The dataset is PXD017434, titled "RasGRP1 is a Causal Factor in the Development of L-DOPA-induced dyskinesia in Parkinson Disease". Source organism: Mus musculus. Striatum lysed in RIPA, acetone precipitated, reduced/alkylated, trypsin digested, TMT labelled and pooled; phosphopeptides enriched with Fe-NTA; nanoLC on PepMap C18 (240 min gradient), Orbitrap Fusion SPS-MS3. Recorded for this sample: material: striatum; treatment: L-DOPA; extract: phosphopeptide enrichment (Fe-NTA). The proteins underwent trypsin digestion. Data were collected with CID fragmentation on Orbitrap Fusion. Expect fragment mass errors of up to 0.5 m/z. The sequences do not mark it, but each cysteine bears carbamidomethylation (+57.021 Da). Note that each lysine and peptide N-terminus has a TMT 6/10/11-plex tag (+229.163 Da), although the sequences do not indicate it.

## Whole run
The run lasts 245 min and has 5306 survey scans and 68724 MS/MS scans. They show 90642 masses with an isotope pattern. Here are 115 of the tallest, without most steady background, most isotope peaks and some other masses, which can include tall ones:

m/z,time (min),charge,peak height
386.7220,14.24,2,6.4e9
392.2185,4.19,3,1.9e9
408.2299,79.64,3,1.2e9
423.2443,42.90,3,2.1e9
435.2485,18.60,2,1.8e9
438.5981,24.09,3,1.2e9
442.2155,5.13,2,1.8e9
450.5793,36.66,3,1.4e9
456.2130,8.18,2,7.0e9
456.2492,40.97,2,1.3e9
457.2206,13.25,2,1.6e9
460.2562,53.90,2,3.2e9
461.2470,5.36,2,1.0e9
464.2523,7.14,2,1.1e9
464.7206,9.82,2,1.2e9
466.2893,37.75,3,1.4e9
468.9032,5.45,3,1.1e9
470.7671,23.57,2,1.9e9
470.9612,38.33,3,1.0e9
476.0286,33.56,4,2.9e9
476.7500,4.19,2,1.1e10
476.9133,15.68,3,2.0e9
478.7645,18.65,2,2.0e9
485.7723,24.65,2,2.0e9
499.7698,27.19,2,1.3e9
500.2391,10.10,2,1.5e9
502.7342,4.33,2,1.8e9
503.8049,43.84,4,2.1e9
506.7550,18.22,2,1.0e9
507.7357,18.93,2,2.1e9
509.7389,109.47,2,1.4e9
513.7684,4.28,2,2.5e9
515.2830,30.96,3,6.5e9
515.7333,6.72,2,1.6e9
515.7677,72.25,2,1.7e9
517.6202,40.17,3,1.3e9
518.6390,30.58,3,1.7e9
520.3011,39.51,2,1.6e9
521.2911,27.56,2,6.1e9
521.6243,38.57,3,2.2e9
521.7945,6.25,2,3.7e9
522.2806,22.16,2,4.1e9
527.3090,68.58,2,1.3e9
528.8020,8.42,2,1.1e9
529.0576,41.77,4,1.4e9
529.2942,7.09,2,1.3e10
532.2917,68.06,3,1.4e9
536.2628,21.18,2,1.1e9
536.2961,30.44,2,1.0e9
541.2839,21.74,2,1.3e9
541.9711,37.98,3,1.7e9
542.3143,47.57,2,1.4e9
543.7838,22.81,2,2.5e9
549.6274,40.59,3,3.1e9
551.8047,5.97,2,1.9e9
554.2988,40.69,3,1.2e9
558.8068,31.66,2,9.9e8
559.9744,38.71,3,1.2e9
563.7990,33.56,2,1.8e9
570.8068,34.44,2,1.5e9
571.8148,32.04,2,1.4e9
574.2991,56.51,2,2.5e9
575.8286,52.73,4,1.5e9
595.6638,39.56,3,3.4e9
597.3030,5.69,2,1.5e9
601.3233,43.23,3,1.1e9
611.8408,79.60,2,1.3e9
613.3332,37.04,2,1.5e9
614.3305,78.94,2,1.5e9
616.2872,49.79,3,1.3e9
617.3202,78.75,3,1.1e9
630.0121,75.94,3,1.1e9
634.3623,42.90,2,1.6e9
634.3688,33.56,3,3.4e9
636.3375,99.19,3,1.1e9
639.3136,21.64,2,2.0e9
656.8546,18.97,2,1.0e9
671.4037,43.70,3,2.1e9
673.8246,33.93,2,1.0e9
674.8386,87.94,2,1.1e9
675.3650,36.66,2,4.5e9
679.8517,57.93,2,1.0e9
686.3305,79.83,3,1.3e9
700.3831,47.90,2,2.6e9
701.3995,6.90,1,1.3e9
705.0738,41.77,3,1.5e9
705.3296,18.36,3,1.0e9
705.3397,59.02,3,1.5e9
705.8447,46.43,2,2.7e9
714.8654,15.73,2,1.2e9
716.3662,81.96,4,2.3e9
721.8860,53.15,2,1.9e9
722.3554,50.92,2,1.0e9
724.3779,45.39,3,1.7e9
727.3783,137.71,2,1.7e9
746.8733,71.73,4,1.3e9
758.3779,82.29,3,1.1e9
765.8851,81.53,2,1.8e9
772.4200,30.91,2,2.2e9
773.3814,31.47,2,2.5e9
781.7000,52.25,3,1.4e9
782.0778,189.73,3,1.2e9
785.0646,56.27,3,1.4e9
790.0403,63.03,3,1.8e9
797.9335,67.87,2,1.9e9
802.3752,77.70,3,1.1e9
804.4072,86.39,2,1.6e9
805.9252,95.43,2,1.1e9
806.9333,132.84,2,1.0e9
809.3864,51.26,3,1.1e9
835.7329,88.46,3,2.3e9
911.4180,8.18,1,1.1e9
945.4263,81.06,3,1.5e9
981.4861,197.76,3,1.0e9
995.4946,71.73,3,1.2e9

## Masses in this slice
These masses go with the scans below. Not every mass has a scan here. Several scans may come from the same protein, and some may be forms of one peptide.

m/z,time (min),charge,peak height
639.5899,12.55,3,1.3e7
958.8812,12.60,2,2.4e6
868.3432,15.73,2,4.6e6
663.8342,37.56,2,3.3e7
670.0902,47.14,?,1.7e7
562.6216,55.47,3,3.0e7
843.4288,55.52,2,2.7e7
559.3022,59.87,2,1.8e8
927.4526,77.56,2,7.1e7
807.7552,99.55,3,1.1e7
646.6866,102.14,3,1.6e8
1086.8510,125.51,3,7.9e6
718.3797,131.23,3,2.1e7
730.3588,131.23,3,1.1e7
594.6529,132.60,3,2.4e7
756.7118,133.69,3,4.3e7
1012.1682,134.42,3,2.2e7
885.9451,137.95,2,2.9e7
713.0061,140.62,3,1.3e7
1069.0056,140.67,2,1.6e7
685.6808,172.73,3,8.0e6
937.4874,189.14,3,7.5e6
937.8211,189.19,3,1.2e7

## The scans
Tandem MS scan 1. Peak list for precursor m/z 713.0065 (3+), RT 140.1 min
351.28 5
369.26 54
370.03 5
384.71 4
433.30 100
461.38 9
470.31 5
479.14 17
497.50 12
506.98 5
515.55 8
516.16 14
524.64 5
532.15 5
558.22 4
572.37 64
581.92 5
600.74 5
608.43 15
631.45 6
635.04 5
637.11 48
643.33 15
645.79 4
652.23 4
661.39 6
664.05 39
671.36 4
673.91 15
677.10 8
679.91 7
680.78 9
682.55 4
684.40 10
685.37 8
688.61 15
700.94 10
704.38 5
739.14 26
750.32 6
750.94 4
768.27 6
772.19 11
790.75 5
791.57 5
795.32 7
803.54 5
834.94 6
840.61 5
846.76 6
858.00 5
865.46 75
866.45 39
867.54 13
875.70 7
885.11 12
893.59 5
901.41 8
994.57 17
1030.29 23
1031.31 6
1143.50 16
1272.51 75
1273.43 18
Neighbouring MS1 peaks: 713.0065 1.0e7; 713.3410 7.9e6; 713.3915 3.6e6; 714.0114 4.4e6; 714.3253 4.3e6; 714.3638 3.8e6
Proposed sequence: S[Phospho]FEVEEIEPPNSTPPR
Match confidence: 99%
Ion assignments: y8++ at 433.30, y8+ at 865.46, b8+ at 1272.51, b7++ at 572.37, y3+ at 369.26, b8++ at 637.11, y8+ M+1 at 866.45, b6+ at 1030.29, b8+ M+1 at 1273.43, y9+ at 994.57, b7+ at 1143.50, a2+ or b6++ at 516.16, y9++ at 497.50, b13++ at 885.11, b4+ at 772.19, prec-H3PO4+++ at 680.78, b5+ at 901.41, y7-H2O+ at 750.32, b6+ M+1 at 1031.31, y7+ at 768.27, y4+ at 470.31, b5-H3PO4+ at 803.54, y3-H2O+ at 351.28, y6+ at 671.36, y7++ at 384.71

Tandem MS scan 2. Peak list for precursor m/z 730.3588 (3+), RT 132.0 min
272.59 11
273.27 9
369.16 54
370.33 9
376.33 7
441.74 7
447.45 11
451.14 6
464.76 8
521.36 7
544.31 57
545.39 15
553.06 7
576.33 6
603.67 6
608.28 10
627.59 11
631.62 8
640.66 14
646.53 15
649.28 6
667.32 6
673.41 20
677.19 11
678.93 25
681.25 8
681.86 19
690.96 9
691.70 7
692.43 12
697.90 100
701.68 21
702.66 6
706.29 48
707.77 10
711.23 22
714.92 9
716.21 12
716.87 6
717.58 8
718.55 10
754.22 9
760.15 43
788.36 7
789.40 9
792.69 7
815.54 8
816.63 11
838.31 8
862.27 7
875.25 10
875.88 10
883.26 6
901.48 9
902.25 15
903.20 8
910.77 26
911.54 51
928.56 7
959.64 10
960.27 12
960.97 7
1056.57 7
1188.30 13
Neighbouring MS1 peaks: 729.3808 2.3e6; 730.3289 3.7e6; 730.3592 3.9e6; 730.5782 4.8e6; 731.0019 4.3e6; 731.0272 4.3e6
Proposed sequence: MAQALALQAGS[Phospho]PEDGAPPR
Match confidence: 90%
Ion assignments: prec-H3PO4+++ at 697.90, y3+ at 369.16, b17-H3PO4++ or b16++ at 910.77, y13-H2O++ at 678.93, b11-H3PO4++ at 627.59, b15++ at 875.88, b17++ at 959.64, b13++ at 789.40, y3+ M+1 at 370.33, y8+ at 838.31, b8+ at 1056.57, b7+ at 928.56, b16-H3PO4++ at 862.27, b11-H2O++ at 667.32

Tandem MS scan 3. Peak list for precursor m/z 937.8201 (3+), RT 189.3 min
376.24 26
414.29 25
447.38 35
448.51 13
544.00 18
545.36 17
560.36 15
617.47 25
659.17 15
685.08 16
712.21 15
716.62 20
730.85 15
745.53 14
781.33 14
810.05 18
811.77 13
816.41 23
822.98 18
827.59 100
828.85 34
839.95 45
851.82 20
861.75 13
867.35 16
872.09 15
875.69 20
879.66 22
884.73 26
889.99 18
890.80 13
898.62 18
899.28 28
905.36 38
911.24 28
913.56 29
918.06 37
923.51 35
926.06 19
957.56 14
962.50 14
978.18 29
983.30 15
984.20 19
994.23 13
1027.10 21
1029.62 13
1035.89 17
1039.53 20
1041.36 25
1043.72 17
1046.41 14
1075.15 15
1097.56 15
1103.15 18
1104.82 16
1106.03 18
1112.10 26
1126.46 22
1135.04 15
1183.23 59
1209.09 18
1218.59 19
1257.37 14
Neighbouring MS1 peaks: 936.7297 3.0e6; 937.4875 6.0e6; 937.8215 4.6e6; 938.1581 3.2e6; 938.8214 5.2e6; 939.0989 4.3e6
Proposed sequence: ESVSLAGT[Phospho]PSDETLATDPLGLAK selected as M+1
Match confidence: 50%
Not ruled out: ESVSLAGTPS[Phospho]DETLATDPLGLAK selected as M+1 (25%); ESVSLAGTPSDET[Phospho]LATDPLGLAK selected as M+1 (15%)
Too few site-determining ions to place the modification firmly.
Ion assignments for the leading candidate: y6+ at 827.59, y21++ at 1183.23, b14-H2O++ at 839.95, y2+ at 447.38, y1+ at 376.24, b15++ at 884.73, y4+ at 617.47, y6++ at 414.29, b6+ at 816.41, b3+ at 545.36, y8+ at 1043.72, b19++ at 1097.56, y3+ at 560.36, b5+ at 745.53, y2+ M+1 at 448.51

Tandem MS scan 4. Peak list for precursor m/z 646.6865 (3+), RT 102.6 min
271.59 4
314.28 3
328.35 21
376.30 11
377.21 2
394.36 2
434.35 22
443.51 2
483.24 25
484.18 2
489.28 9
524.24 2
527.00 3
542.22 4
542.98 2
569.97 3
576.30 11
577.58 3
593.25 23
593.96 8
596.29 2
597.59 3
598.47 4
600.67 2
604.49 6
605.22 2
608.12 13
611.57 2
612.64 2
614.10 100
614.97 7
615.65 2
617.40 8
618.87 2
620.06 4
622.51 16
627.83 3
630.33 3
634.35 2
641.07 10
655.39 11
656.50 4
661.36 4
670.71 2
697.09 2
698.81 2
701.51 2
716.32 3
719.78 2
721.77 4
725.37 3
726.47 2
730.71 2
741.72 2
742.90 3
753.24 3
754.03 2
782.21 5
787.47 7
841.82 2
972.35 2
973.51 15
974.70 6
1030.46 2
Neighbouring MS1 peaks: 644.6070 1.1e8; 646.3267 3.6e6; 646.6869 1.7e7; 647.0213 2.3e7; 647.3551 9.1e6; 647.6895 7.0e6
Proposed sequence: RS[Phospho]SLPN[Deamidated]GEGLQLK
Match confidence: 55%
Ion assignments: prec-H3PO4+++ at 614.10, b6++ at 483.24, y9++ at 593.25, b6-H3PO4++ at 434.35, b4-H3PO4++ at 328.35, y7+ at 973.51, b8++ at 576.30, y1+ at 376.30, b4-H3PO4+ at 655.39, y2+ at 489.28, y3+ at 617.40, y5+ at 787.47, y7+ M+1 at 974.70, b3-H3PO4++ at 271.59, b10++ at 661.36, b4-H3PO4+ M+1 at 656.50, b3-H3PO4+ at 542.22, b4+ at 753.24, b11-H2O++ at 716.32, y1+ M+1 at 377.21

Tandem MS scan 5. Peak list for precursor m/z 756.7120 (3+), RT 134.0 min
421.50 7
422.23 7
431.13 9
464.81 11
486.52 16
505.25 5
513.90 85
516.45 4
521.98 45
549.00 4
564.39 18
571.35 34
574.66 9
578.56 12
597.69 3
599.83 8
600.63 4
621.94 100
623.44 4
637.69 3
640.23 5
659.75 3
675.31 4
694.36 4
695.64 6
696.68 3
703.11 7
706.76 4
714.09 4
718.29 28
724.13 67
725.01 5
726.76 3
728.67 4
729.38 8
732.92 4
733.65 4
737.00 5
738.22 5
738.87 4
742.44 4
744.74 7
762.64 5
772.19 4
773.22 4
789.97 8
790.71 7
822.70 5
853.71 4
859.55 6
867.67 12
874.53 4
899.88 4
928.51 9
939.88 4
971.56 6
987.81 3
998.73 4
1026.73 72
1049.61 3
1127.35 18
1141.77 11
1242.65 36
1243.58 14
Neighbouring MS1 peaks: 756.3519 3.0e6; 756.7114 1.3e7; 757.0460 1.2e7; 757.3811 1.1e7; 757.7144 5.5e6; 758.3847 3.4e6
Proposed sequence: VNQSALEAVTPS[Phospho]PSFQQR
Match confidence: 85%
Not ruled out: VNQSALEAVTPSPS[Phospho]FQQR (10%)
Too few site-determining ions to place the modification firmly.
Ion assignments for the leading candidate: b10++ at 621.94, y8++ at 513.90, y8+ at 1026.73, prec-H3PO4+++ at 724.13, b8++ at 521.98, b10+ at 1242.65, b3+ or b9++ at 571.35, y9+ at 1127.35, y9++ at 564.39, b7++ at 486.52, b10+ M+1 at 1243.58, y4+ at 578.56, b9+ at 1141.77, y8-H3PO4++ at 464.81, y3+ at 431.13, y8-H3PO4+ at 928.51, b5+ at 729.38, b7+ at 971.56, b17-H3PO4++ at 998.73

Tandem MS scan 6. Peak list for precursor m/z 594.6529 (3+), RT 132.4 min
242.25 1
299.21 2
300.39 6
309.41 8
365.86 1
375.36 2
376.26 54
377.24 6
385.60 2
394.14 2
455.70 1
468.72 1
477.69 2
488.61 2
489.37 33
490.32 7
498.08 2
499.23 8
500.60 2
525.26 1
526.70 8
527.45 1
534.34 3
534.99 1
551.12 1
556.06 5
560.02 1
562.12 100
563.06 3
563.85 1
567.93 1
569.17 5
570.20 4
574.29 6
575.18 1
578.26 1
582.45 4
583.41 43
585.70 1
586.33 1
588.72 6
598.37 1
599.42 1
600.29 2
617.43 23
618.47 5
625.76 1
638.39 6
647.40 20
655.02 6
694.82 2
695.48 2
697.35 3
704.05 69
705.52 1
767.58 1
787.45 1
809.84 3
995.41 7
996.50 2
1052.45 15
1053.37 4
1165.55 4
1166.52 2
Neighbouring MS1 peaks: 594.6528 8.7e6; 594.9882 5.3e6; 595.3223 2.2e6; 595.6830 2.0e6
Proposed sequence: S[Phospho]SLPN[Deamidated]GEGLQLK
Match confidence: 65%
Ion assignments: prec-H3PO4+++ at 562.12, b11++ at 704.05, y1+ at 376.26, b9++ at 583.41, y2+ at 489.37, y3+ at 617.43, b10++ at 647.40, b8+ at 1052.45, y3++ at 309.41, b8++ at 526.70, b3-H3PO4+ at 499.23, b7+ at 995.41, y2+ M+1 at 490.32, y1+ M+1 at 377.24, prec-H2O+++ at 588.72, b11-H3PO4++ at 655.02, b10-H2O++ at 638.39, b9-H2O++ at 574.29, y3+ M+1 at 618.47, b9+ at 1165.55, b8+ M+1 at 1053.37, b9-H3PO4++ at 534.34, b11-H2O++ at 694.82, b7+ M+1 at 996.50, b9+ M+1 at 1166.52

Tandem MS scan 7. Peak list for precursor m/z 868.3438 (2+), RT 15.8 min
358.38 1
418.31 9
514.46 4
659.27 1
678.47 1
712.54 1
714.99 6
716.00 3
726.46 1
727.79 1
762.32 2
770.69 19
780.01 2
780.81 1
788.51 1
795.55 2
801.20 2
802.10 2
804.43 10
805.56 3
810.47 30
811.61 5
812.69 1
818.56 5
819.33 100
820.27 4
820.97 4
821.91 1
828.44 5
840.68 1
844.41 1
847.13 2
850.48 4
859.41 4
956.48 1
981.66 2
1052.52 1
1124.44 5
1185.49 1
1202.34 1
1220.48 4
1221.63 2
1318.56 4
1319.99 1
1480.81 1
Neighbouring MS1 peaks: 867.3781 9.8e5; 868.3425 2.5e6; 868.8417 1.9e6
Proposed sequence: QSS[Phospho]SEQCSDGEGR
Match confidence: 60%
Not ruled out: QS[Phospho]SSEQCSDGEGR (25%)
Too few site-determining ions to place the modification firmly.
Ion assignments for the leading candidate: prec-H3PO4++ at 819.33, b5-H2O+ at 810.47, y4+ at 418.31, b5+ at 828.44, y10+ at 1124.44, b5-H2O+ M+1 at 811.61, b9+ at 1318.56, b3-H3PO4+ at 514.46, b9-H3PO4+ at 1220.48, prec-H2O++ at 859.41, y7-H2O+ at 762.32, b9-H3PO4+ M+1 at 1221.63, b6+ at 956.48, b8-H2O+ at 1185.49

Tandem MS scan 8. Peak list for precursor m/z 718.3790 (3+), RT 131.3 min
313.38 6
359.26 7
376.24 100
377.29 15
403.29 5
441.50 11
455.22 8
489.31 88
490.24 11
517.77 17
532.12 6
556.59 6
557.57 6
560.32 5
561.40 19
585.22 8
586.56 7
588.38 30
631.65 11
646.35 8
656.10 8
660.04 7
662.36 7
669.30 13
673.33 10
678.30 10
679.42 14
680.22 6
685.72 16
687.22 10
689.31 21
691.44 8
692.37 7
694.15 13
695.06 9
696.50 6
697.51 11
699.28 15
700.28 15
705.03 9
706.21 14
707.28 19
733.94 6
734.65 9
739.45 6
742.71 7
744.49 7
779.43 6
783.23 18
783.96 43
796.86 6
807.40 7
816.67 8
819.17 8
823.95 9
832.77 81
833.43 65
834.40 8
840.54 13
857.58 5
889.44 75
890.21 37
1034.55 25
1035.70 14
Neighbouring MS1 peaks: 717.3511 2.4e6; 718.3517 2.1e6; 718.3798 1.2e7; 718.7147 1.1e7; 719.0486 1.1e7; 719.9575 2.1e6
Proposed sequence: QAQS[Phospho]PGGVSSEVEVLK
Match confidence: 90%
Ion assignments: y1+ at 376.24, y2+ at 489.31, b14++ at 832.77, b15++ at 889.44, y3+ at 588.38, b8+ at 1034.55, b9++ at 561.40, b4-NH3+ at 707.28, b13++ at 783.23, b8++ at 517.77, prec-H3PO4+++ at 685.72, y1+ M+1 at 377.29, b8+ M+1 at 1035.70, b15-H3PO4++ at 840.54, b11++ at 669.30, y2+ M+1 at 490.24, b14-H2O++ at 823.95, b13-H3PO4++ at 734.65, y5+ at 816.67, y8++ at 560.32

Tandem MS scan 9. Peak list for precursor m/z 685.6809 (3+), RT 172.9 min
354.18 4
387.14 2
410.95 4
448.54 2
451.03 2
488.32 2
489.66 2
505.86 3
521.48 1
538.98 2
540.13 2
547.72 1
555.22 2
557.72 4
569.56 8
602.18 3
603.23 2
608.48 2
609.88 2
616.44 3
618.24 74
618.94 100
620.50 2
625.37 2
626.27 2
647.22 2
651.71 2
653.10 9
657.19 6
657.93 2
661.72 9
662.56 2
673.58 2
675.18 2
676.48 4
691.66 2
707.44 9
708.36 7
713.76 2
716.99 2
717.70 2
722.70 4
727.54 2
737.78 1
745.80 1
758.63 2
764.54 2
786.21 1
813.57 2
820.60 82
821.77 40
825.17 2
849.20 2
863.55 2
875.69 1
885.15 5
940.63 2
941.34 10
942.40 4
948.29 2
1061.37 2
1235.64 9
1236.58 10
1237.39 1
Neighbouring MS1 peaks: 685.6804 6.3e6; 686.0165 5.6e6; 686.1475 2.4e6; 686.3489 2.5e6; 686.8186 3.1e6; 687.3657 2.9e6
Proposed sequence: GFCLIPQQS[Phospho]INEAIR
Match confidence: 99%
Ion assignments: b5+ at 820.60, y10++ at 618.24, b5+ M+1 at 821.77, b14++ at 941.34, y10+ at 1235.64, b4+ at 707.44, prec-H3PO4+++ at 653.10, b9-H2O++ at 661.72, y10-H3PO4++ or y9++ at 569.56, y8++ at 505.86, y5+ at 602.18, b12++ at 849.20

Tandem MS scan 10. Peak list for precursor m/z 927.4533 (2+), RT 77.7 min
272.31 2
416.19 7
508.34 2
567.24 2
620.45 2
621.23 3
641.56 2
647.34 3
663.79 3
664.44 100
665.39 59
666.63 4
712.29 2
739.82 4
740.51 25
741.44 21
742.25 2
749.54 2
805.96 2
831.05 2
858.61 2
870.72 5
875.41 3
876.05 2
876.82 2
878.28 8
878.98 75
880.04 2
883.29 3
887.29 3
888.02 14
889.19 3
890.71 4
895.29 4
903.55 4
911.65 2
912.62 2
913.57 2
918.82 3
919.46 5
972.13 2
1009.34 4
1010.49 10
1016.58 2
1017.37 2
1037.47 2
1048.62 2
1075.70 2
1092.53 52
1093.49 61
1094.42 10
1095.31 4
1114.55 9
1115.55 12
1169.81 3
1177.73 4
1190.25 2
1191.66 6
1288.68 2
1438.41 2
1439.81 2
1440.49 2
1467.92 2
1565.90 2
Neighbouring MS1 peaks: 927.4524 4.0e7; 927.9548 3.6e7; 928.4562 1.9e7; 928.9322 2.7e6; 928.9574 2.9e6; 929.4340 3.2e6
Proposed sequence: GEGPAVPGDT[Phospho]PPPTPR
Match confidence: 99%
Ion assignments: y6+ at 664.44, b10-H3PO4+ at 1092.53, b6+ at 740.51, y11-H3PO4+ at 1115.55, y10+ at 1114.55, b2+ at 416.19, y9-H3PO4+ at 919.46, y6-NH3+ at 647.34, y10-H3PO4+ at 1016.58, y2+ at 272.31

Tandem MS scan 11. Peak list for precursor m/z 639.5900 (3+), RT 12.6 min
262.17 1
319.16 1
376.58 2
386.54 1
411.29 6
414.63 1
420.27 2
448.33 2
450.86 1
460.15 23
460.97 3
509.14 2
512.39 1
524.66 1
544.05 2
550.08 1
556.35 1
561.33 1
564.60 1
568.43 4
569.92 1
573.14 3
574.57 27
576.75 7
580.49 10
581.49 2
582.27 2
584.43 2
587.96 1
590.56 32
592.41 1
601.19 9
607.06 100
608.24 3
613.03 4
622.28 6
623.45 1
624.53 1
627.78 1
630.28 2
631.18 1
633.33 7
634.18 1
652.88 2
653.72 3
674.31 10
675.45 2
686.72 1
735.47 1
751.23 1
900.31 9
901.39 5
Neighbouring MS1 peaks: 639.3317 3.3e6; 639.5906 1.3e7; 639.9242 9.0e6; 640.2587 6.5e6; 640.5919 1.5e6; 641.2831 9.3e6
Proposed sequence: RHS[Phospho]CS[Phospho]PEPEEGSR
Match confidence: 99%
Ion assignments: prec-H3PO4+++ at 607.06, b5-H3PO4++ at 460.15, y6+ at 674.31, y8+ at 900.31, y8+ M+1 at 901.39, b7-H3PO4++ at 573.14, y6+ M+1 at 675.45

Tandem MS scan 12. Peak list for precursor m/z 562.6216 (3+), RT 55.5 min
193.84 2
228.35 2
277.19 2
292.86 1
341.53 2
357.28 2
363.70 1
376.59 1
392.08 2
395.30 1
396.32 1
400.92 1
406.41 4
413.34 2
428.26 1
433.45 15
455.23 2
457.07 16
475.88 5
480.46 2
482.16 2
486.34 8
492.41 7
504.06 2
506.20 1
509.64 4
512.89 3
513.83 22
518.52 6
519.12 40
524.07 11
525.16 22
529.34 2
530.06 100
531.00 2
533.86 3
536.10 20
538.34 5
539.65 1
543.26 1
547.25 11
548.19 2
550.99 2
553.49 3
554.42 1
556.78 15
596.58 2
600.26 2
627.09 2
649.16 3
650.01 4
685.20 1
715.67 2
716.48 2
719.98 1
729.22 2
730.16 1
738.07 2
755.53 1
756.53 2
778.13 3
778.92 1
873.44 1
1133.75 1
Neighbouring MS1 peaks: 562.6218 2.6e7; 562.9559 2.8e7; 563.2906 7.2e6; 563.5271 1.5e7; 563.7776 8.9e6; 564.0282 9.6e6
Proposed sequence: RS[Phospho]EEKEAGEI
Match confidence: 99%
Ion assignments: prec-H3PO4+++ at 530.06, b9+++ at 519.12, a2+ at 525.16, b5-H3PO4++ or b2-NH3+ at 536.10, b7+++ at 457.07, prec-H2O+++ at 556.78, b6+++ at 433.45, b9-H3PO4+++ at 486.34, b4++ at 406.41, b2+ at 553.49, b9++ at 778.13, b6-H3PO4++ at 600.26, b4-H3PO4++ at 357.28, b9-H3PO4++ at 729.22

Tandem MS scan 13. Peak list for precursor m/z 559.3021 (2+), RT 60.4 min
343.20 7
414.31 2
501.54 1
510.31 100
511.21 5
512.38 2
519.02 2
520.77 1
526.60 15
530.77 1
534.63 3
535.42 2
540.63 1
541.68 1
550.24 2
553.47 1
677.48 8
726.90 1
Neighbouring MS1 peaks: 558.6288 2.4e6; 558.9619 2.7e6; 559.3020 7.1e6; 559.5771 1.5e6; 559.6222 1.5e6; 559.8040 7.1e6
Proposed sequence: LAPPS[Phospho]PAR
Match confidence: 99%
Ion assignments: prec-H3PO4++ at 510.31, b5-H3PO4+ or y7-H3PO4+ at 677.48

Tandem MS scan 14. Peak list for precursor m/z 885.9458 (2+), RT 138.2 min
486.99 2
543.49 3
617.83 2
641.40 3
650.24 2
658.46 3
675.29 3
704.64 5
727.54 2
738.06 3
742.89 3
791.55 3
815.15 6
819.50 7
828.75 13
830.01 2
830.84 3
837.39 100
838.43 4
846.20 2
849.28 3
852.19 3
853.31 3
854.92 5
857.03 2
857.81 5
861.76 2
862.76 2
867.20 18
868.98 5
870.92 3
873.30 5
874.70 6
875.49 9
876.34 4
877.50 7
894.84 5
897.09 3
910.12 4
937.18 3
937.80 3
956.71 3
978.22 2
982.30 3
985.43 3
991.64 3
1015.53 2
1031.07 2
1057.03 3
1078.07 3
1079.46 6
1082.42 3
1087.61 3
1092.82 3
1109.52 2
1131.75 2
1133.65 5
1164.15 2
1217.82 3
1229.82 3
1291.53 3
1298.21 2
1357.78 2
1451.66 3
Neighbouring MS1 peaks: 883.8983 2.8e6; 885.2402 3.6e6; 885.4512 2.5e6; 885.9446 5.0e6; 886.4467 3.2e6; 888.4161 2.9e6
Proposed sequence: SRQGPAASFAS[Phospho]QVR
Match confidence: 85%
Not ruled out: SRQGPAAS[Phospho]FASQVR (5%)
Too few site-determining ions to place the modification firmly.
Ion assignments for the leading candidate: prec-H3PO4++ at 837.39, b4+ at 658.46, b4-NH3+ at 641.40, y10-H3PO4+ at 1015.53, a5+ at 727.54, b9+ at 1131.75

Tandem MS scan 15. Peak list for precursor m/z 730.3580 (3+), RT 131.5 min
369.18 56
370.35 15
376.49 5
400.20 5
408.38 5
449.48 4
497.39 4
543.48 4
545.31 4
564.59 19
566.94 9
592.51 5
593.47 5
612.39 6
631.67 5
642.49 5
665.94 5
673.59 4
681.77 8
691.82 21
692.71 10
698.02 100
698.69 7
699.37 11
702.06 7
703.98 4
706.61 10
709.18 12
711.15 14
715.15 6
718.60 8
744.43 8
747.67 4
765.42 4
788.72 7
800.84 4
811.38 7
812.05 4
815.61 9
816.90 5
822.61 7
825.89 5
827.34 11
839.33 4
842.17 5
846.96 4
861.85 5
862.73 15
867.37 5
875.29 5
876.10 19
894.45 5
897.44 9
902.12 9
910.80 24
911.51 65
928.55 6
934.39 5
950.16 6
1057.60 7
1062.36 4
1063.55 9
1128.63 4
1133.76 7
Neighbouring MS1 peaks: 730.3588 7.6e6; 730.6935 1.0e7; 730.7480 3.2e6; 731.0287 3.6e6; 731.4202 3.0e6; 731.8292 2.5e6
Proposed sequence: MAQALALQAGS[Phospho]PEDGAPPR
Match confidence: 98%
Ion assignments: prec-H3PO4+++ at 698.02, y3+ at 369.18, b17-H3PO4++ or b16++ at 910.80, b9++ at 564.59, y3+ M+1 at 370.35, b16-H2O++ at 902.12, y16++ or b6+ at 815.61, b5+ at 744.43, b7+ at 928.55, y6+ at 612.39, y10+ at 1062.36, y5+ at 497.39

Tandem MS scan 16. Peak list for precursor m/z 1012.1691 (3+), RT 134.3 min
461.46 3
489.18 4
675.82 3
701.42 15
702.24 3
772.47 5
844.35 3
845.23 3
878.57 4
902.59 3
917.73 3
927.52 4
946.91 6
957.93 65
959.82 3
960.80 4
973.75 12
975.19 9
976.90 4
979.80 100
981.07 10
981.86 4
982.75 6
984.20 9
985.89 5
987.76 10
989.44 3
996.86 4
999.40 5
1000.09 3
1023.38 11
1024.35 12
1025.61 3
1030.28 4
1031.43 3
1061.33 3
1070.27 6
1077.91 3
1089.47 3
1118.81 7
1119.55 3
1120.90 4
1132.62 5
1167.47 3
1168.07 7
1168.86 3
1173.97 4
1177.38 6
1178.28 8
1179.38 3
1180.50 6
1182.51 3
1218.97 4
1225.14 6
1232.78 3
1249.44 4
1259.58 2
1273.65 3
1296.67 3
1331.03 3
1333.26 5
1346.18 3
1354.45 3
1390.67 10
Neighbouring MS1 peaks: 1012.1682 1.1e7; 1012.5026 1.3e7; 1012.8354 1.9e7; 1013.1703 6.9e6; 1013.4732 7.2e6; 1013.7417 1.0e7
Proposed sequence: no confident match

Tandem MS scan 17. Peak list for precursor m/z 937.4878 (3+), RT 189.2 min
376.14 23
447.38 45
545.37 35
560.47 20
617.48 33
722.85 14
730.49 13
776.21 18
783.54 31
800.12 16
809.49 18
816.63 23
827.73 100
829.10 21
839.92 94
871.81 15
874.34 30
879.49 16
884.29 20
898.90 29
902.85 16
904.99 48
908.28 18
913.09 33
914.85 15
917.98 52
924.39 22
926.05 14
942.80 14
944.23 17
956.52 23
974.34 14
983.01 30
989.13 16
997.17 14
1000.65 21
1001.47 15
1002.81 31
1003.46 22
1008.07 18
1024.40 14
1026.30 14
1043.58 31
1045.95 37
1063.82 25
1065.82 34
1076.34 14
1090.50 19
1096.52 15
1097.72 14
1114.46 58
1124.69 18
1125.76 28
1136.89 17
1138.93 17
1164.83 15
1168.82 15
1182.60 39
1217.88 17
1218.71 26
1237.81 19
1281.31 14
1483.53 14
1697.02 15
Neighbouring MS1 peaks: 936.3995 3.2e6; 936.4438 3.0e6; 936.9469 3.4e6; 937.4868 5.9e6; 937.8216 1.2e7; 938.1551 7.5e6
Proposed sequence: ESVSLAGTPS[Phospho]DETLATDPLGLAK
Match confidence: 40%
Not ruled out: ESVSLAGT[Phospho]PSDETLATDPLGLAK (35%); ESVSLAGTPSDET[Phospho]LATDPLGLAK (10%); ESVS[Phospho]LAGTPSDETLATDPLGLAK (10%)
Too few site-determining ions to place the modification firmly.
Ion assignments for the leading candidate: y6+ at 827.73, b14-H2O++ at 839.92, y9+ at 1114.46, prec-H3PO4+++ at 904.99, y2+ at 447.38, b21++ at 1182.60, b3+ at 545.37, y4+ at 617.48, b13-H2O++ at 783.54, y8+ at 1043.58, b8-H2O+ at 956.52, y1+ at 376.14, b6+ at 816.63, y3+ at 560.47, y19++ at 1090.50, y20-H2O++ at 1124.69, y17-H2O++ at 989.13, b14-H3PO4++ at 800.12, b14+ at 1697.02, b16-H2O++ at 926.05, y7+ at 942.80, y5+ at 730.49

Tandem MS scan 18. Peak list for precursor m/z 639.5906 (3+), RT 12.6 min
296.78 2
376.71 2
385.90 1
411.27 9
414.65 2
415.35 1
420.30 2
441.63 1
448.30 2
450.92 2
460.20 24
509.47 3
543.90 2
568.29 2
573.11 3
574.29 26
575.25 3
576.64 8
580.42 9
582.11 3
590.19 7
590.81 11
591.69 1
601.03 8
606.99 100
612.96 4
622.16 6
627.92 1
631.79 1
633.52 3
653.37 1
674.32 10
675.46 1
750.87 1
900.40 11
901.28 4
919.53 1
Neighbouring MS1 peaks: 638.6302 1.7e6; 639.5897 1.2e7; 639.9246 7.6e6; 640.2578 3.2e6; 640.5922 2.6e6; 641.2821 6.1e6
Proposed sequence: RHS[Phospho]CS[Phospho]PEPEEGSR
Match confidence: 99%
Ion assignments: prec-H3PO4+++ at 606.99, b5-H3PO4++ at 460.20, y8+ at 900.40, y6+ at 674.32, y8+ M+1 at 901.28, b7-H3PO4++ at 573.11, b3-H3PO4++ at 296.78, y4+ at 448.30, b4-H3PO4++ at 376.71, y6+ M+1 at 675.46

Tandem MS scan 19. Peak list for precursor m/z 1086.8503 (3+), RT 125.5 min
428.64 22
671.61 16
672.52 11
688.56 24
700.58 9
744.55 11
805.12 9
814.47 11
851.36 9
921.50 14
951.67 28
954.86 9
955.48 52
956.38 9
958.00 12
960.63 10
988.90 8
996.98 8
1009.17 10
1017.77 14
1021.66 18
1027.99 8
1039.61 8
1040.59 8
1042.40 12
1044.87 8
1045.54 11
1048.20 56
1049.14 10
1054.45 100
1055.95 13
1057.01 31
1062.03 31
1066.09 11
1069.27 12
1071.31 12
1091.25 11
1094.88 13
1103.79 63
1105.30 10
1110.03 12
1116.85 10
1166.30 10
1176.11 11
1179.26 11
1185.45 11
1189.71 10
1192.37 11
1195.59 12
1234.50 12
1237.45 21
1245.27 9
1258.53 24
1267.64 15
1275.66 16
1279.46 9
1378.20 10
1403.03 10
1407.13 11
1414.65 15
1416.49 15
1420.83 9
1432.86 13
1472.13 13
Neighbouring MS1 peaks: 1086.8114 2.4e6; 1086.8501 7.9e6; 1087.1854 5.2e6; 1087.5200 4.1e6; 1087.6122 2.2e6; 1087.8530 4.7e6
Proposed sequence: AAQENLNTFGLQTPENMDPNVS[Phospho]DSK
Match confidence: 30%
Not ruled out: AAQENLNTFGLQTPENMDPNVSDS[Phospho]K (25%); AAQENLNTFGLQT[Phospho]PENMDPNVSDSK (5%)
Too few site-determining ions to place the modification firmly.
Ion assignments for the leading candidate: prec-H3PO4+++ at 1054.45, y20++ or b10-NH3+ at 1258.53, b10+ at 1275.66, y17++ at 1094.88

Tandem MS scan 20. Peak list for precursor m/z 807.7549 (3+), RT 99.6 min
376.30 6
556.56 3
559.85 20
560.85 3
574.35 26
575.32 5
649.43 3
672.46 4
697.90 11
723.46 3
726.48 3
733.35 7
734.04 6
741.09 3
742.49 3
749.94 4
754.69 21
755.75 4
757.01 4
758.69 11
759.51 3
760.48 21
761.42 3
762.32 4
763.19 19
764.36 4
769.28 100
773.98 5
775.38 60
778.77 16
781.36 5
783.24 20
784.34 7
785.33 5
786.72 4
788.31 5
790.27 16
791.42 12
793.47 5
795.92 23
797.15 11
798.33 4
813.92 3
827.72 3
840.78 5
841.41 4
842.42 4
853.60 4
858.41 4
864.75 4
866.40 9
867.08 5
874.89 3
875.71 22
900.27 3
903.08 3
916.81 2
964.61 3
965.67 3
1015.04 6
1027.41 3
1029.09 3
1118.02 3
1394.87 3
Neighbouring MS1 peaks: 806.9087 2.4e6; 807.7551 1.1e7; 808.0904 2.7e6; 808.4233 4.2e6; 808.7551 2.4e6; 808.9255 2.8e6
Proposed sequence: KSTVEDFEANTS[Phospho]PTK
Match confidence: 98%
Ion assignments: prec-H3PO4+++ at 775.38, y3+ at 574.35, b12-H3PO4++ at 875.71, b6++ at 559.85, b10++ at 790.27, b8++ at 697.90, b9++ at 733.35, y1+ at 376.30, y3+ M+1 at 575.32, y5+ at 842.42, y6-H3PO4+ at 858.41, b8+ at 1394.87, y7+ at 1027.41

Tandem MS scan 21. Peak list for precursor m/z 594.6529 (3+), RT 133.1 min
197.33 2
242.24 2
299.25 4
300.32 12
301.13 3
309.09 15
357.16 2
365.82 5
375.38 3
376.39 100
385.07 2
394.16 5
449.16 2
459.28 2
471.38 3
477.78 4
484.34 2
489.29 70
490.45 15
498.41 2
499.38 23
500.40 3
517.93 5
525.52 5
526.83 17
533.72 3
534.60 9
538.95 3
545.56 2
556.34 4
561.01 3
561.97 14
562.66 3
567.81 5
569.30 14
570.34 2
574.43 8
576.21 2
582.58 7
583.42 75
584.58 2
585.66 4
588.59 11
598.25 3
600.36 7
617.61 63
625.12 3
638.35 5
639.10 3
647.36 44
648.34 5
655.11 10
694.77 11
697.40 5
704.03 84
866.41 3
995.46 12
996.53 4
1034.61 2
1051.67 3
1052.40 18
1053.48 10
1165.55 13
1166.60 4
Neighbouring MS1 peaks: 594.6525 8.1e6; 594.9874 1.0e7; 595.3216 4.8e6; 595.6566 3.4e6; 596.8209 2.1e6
Proposed sequence: S[Phospho]SLPN[Deamidated]GEGLQLK
Match confidence: 65%
Ion assignments: y1+ at 376.39, b11++ at 704.03, b9++ at 583.42, y2+ at 489.29, y3+ at 617.61, b10++ at 647.36, b3-H3PO4+ at 499.38, b8+ at 1052.40, b8++ at 526.83, y2+ M+1 at 490.45, prec-H3PO4+++ at 561.97, a3+ at 569.30, b9+ at 1165.55, b7+ at 995.46, prec-H2O+++ at 588.59, b11-H2O++ at 694.77, b11-H3PO4++ at 655.11, b8+ M+1 at 1053.48, b9-H3PO4++ at 534.60, b9-H2O++ at 574.43, y4++ at 365.82, b8-H3PO4++ at 477.78, b7+ M+1 at 996.53, b9+ M+1 at 1166.60, b6+ at 866.41, y2-H2O+ at 471.38, b3-H3PO4+ M+1 at 500.40, b2+ at 484.34, b7++ at 498.41

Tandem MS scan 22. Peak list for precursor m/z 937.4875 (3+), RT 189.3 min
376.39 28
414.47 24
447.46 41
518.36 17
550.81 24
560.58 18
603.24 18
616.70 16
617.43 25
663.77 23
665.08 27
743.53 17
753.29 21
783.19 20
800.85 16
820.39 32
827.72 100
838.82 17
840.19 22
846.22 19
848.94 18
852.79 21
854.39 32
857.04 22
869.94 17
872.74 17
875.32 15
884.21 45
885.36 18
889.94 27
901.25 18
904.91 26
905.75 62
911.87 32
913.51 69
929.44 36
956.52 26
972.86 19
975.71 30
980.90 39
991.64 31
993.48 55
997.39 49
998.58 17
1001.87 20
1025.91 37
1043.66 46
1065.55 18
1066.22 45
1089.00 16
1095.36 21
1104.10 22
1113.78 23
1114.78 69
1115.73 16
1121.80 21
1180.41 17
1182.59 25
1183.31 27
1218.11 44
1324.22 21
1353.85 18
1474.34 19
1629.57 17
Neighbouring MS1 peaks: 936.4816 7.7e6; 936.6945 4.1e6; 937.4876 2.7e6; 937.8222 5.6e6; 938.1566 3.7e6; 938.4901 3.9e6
Proposed sequence: ES[Phospho]VSLAGTPSDETLATDPLGLAK
Match confidence: 45%
Not ruled out: ESVS[Phospho]LAGTPSDETLATDPLGLAK (40%); ESVSLAGT[Phospho]PSDETLATDPLGLAK (10%)
Too few site-determining ions to place the modification firmly.
Ion assignments for the leading candidate: y6+ at 827.72, y9+ at 1114.78, y18++ at 993.48, y8+ at 1043.66, b15++ at 884.21, b22++ at 1218.11, y2+ at 447.46, y16++ at 929.44, y1+ at 376.39, y11++ at 665.08, prec-H3PO4+++ at 904.91, b8-H3PO4+ at 956.52, b21++ at 1182.59, y4+ at 617.43, y6++ at 414.47, b14-H2O++ at 840.19, y3+ at 560.58, b11+ at 1353.85, b14++ at 848.94, b13-H3PO4++ at 743.53, y9+ M+1 at 1115.73

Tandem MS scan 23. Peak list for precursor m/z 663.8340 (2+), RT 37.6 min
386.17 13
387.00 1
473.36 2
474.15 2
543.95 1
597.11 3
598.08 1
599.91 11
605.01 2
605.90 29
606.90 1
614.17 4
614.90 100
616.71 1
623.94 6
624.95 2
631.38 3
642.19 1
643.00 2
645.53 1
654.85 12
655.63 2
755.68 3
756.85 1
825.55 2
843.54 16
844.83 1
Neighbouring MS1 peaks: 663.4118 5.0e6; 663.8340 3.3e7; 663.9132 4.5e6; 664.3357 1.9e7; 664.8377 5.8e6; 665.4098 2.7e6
Proposed sequence: AGTITST[Phospho]PNR
Match confidence: 35%
Not ruled out: AGTIT[Phospho]STPNR (10%); AGTITS[Phospho]TPNR (10%)
Too few site-determining ions to place the modification firmly.
Ion assignments for the leading candidate: prec-H3PO4++ at 614.90, b7-H3PO4+ at 843.54, y3+ at 386.17, prec-H2O++ at 654.85, y3+ M+1 at 387.00

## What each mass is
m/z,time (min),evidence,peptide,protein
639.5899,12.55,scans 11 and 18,RHS[Phospho]CS[Phospho]PEPEEGSR,Cul9
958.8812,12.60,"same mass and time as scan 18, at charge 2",RHS[Phospho]CS[Phospho]PEPEEGSR,Cul9
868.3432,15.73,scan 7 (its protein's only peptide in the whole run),QSS[Phospho]SEQCSDGEGR (site uncertain),Tbc1d4 (rests on one peptide)
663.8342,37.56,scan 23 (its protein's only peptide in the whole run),AGTITST[Phospho]PNR (only a guess),"Ppm1h, if the peptide is right (rests on one peptide)"
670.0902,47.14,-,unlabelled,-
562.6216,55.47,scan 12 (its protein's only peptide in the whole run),RS[Phospho]EEKEAGEI,Luc7l (rests on one peptide)
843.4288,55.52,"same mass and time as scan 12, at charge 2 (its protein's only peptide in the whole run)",RS[Phospho]EEKEAGEI,Luc7l (rests on one peptide)
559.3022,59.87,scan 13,LAPPS[Phospho]PAR,Ppfia3
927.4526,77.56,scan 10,GEGPAVPGDT[Phospho]PPPTPR,Ppfia3
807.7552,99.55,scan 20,KSTVEDFEANTS[Phospho]PTK,Fam171b
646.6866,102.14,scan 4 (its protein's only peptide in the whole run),RS[Phospho]SLPN[Deamidated]GEGLQLK (uncertain),"Ppm1h, if the peptide is right (rests on one peptide)"
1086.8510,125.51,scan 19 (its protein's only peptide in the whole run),AAQENLNTFGLQTPENMDPNVS[Phospho]DSK (only a guess),"Jmjd1c, if the peptide is right (rests on one peptide)"
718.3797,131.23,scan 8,QAQS[Phospho]PGGVSSEVEVLK,Ppfia3
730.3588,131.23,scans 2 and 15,MAQALALQAGS[Phospho]PEDGAPPR,Ppfia3
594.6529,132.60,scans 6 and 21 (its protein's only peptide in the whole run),S[Phospho]SLPN[Deamidated]GEGLQLK (uncertain),"Ppm1h, if the peptide is right (rests on one peptide)"
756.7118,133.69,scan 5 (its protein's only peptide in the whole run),VNQSALEAVTPS[Phospho]PSFQQR (site uncertain),Appl1 (rests on one peptide)
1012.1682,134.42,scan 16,unlabelled,-
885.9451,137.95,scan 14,SRQGPAASFAS[Phospho]QVR (site uncertain),Cul9
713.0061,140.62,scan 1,S[Phospho]FEVEEIEPPNSTPPR,Septin9
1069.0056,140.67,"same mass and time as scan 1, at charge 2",S[Phospho]FEVEEIEPPNSTPPR,Septin9
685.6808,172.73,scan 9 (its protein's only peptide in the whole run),GFCLIPQQS[Phospho]INEAIR,Gria1 (rests on one peptide)
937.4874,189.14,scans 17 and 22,ES[Phospho]VSLAGTPSDETLATDPLGLAK (site uncertain),Ppfia3
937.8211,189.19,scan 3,ESVSLAGT[Phospho]PSDETLATDPLGLAK selected as M+1 (site uncertain),Ppfia3

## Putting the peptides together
- Scans 2, 3, 8, 10, 13, 15, 17 and 22: 5 peptides of Liprin-alpha-3 (Ppfia3, P60469). These scans cover residues 139-154, 679-686, 705-720, 727-745 and 785-807 of its 1194 residues.
- Scans 11, 14 and 18: 2 peptides of Cullin-9 (Cul9, Q80TT8). These scans cover residues 590-602 and 1412-1425 of its 2530 residues.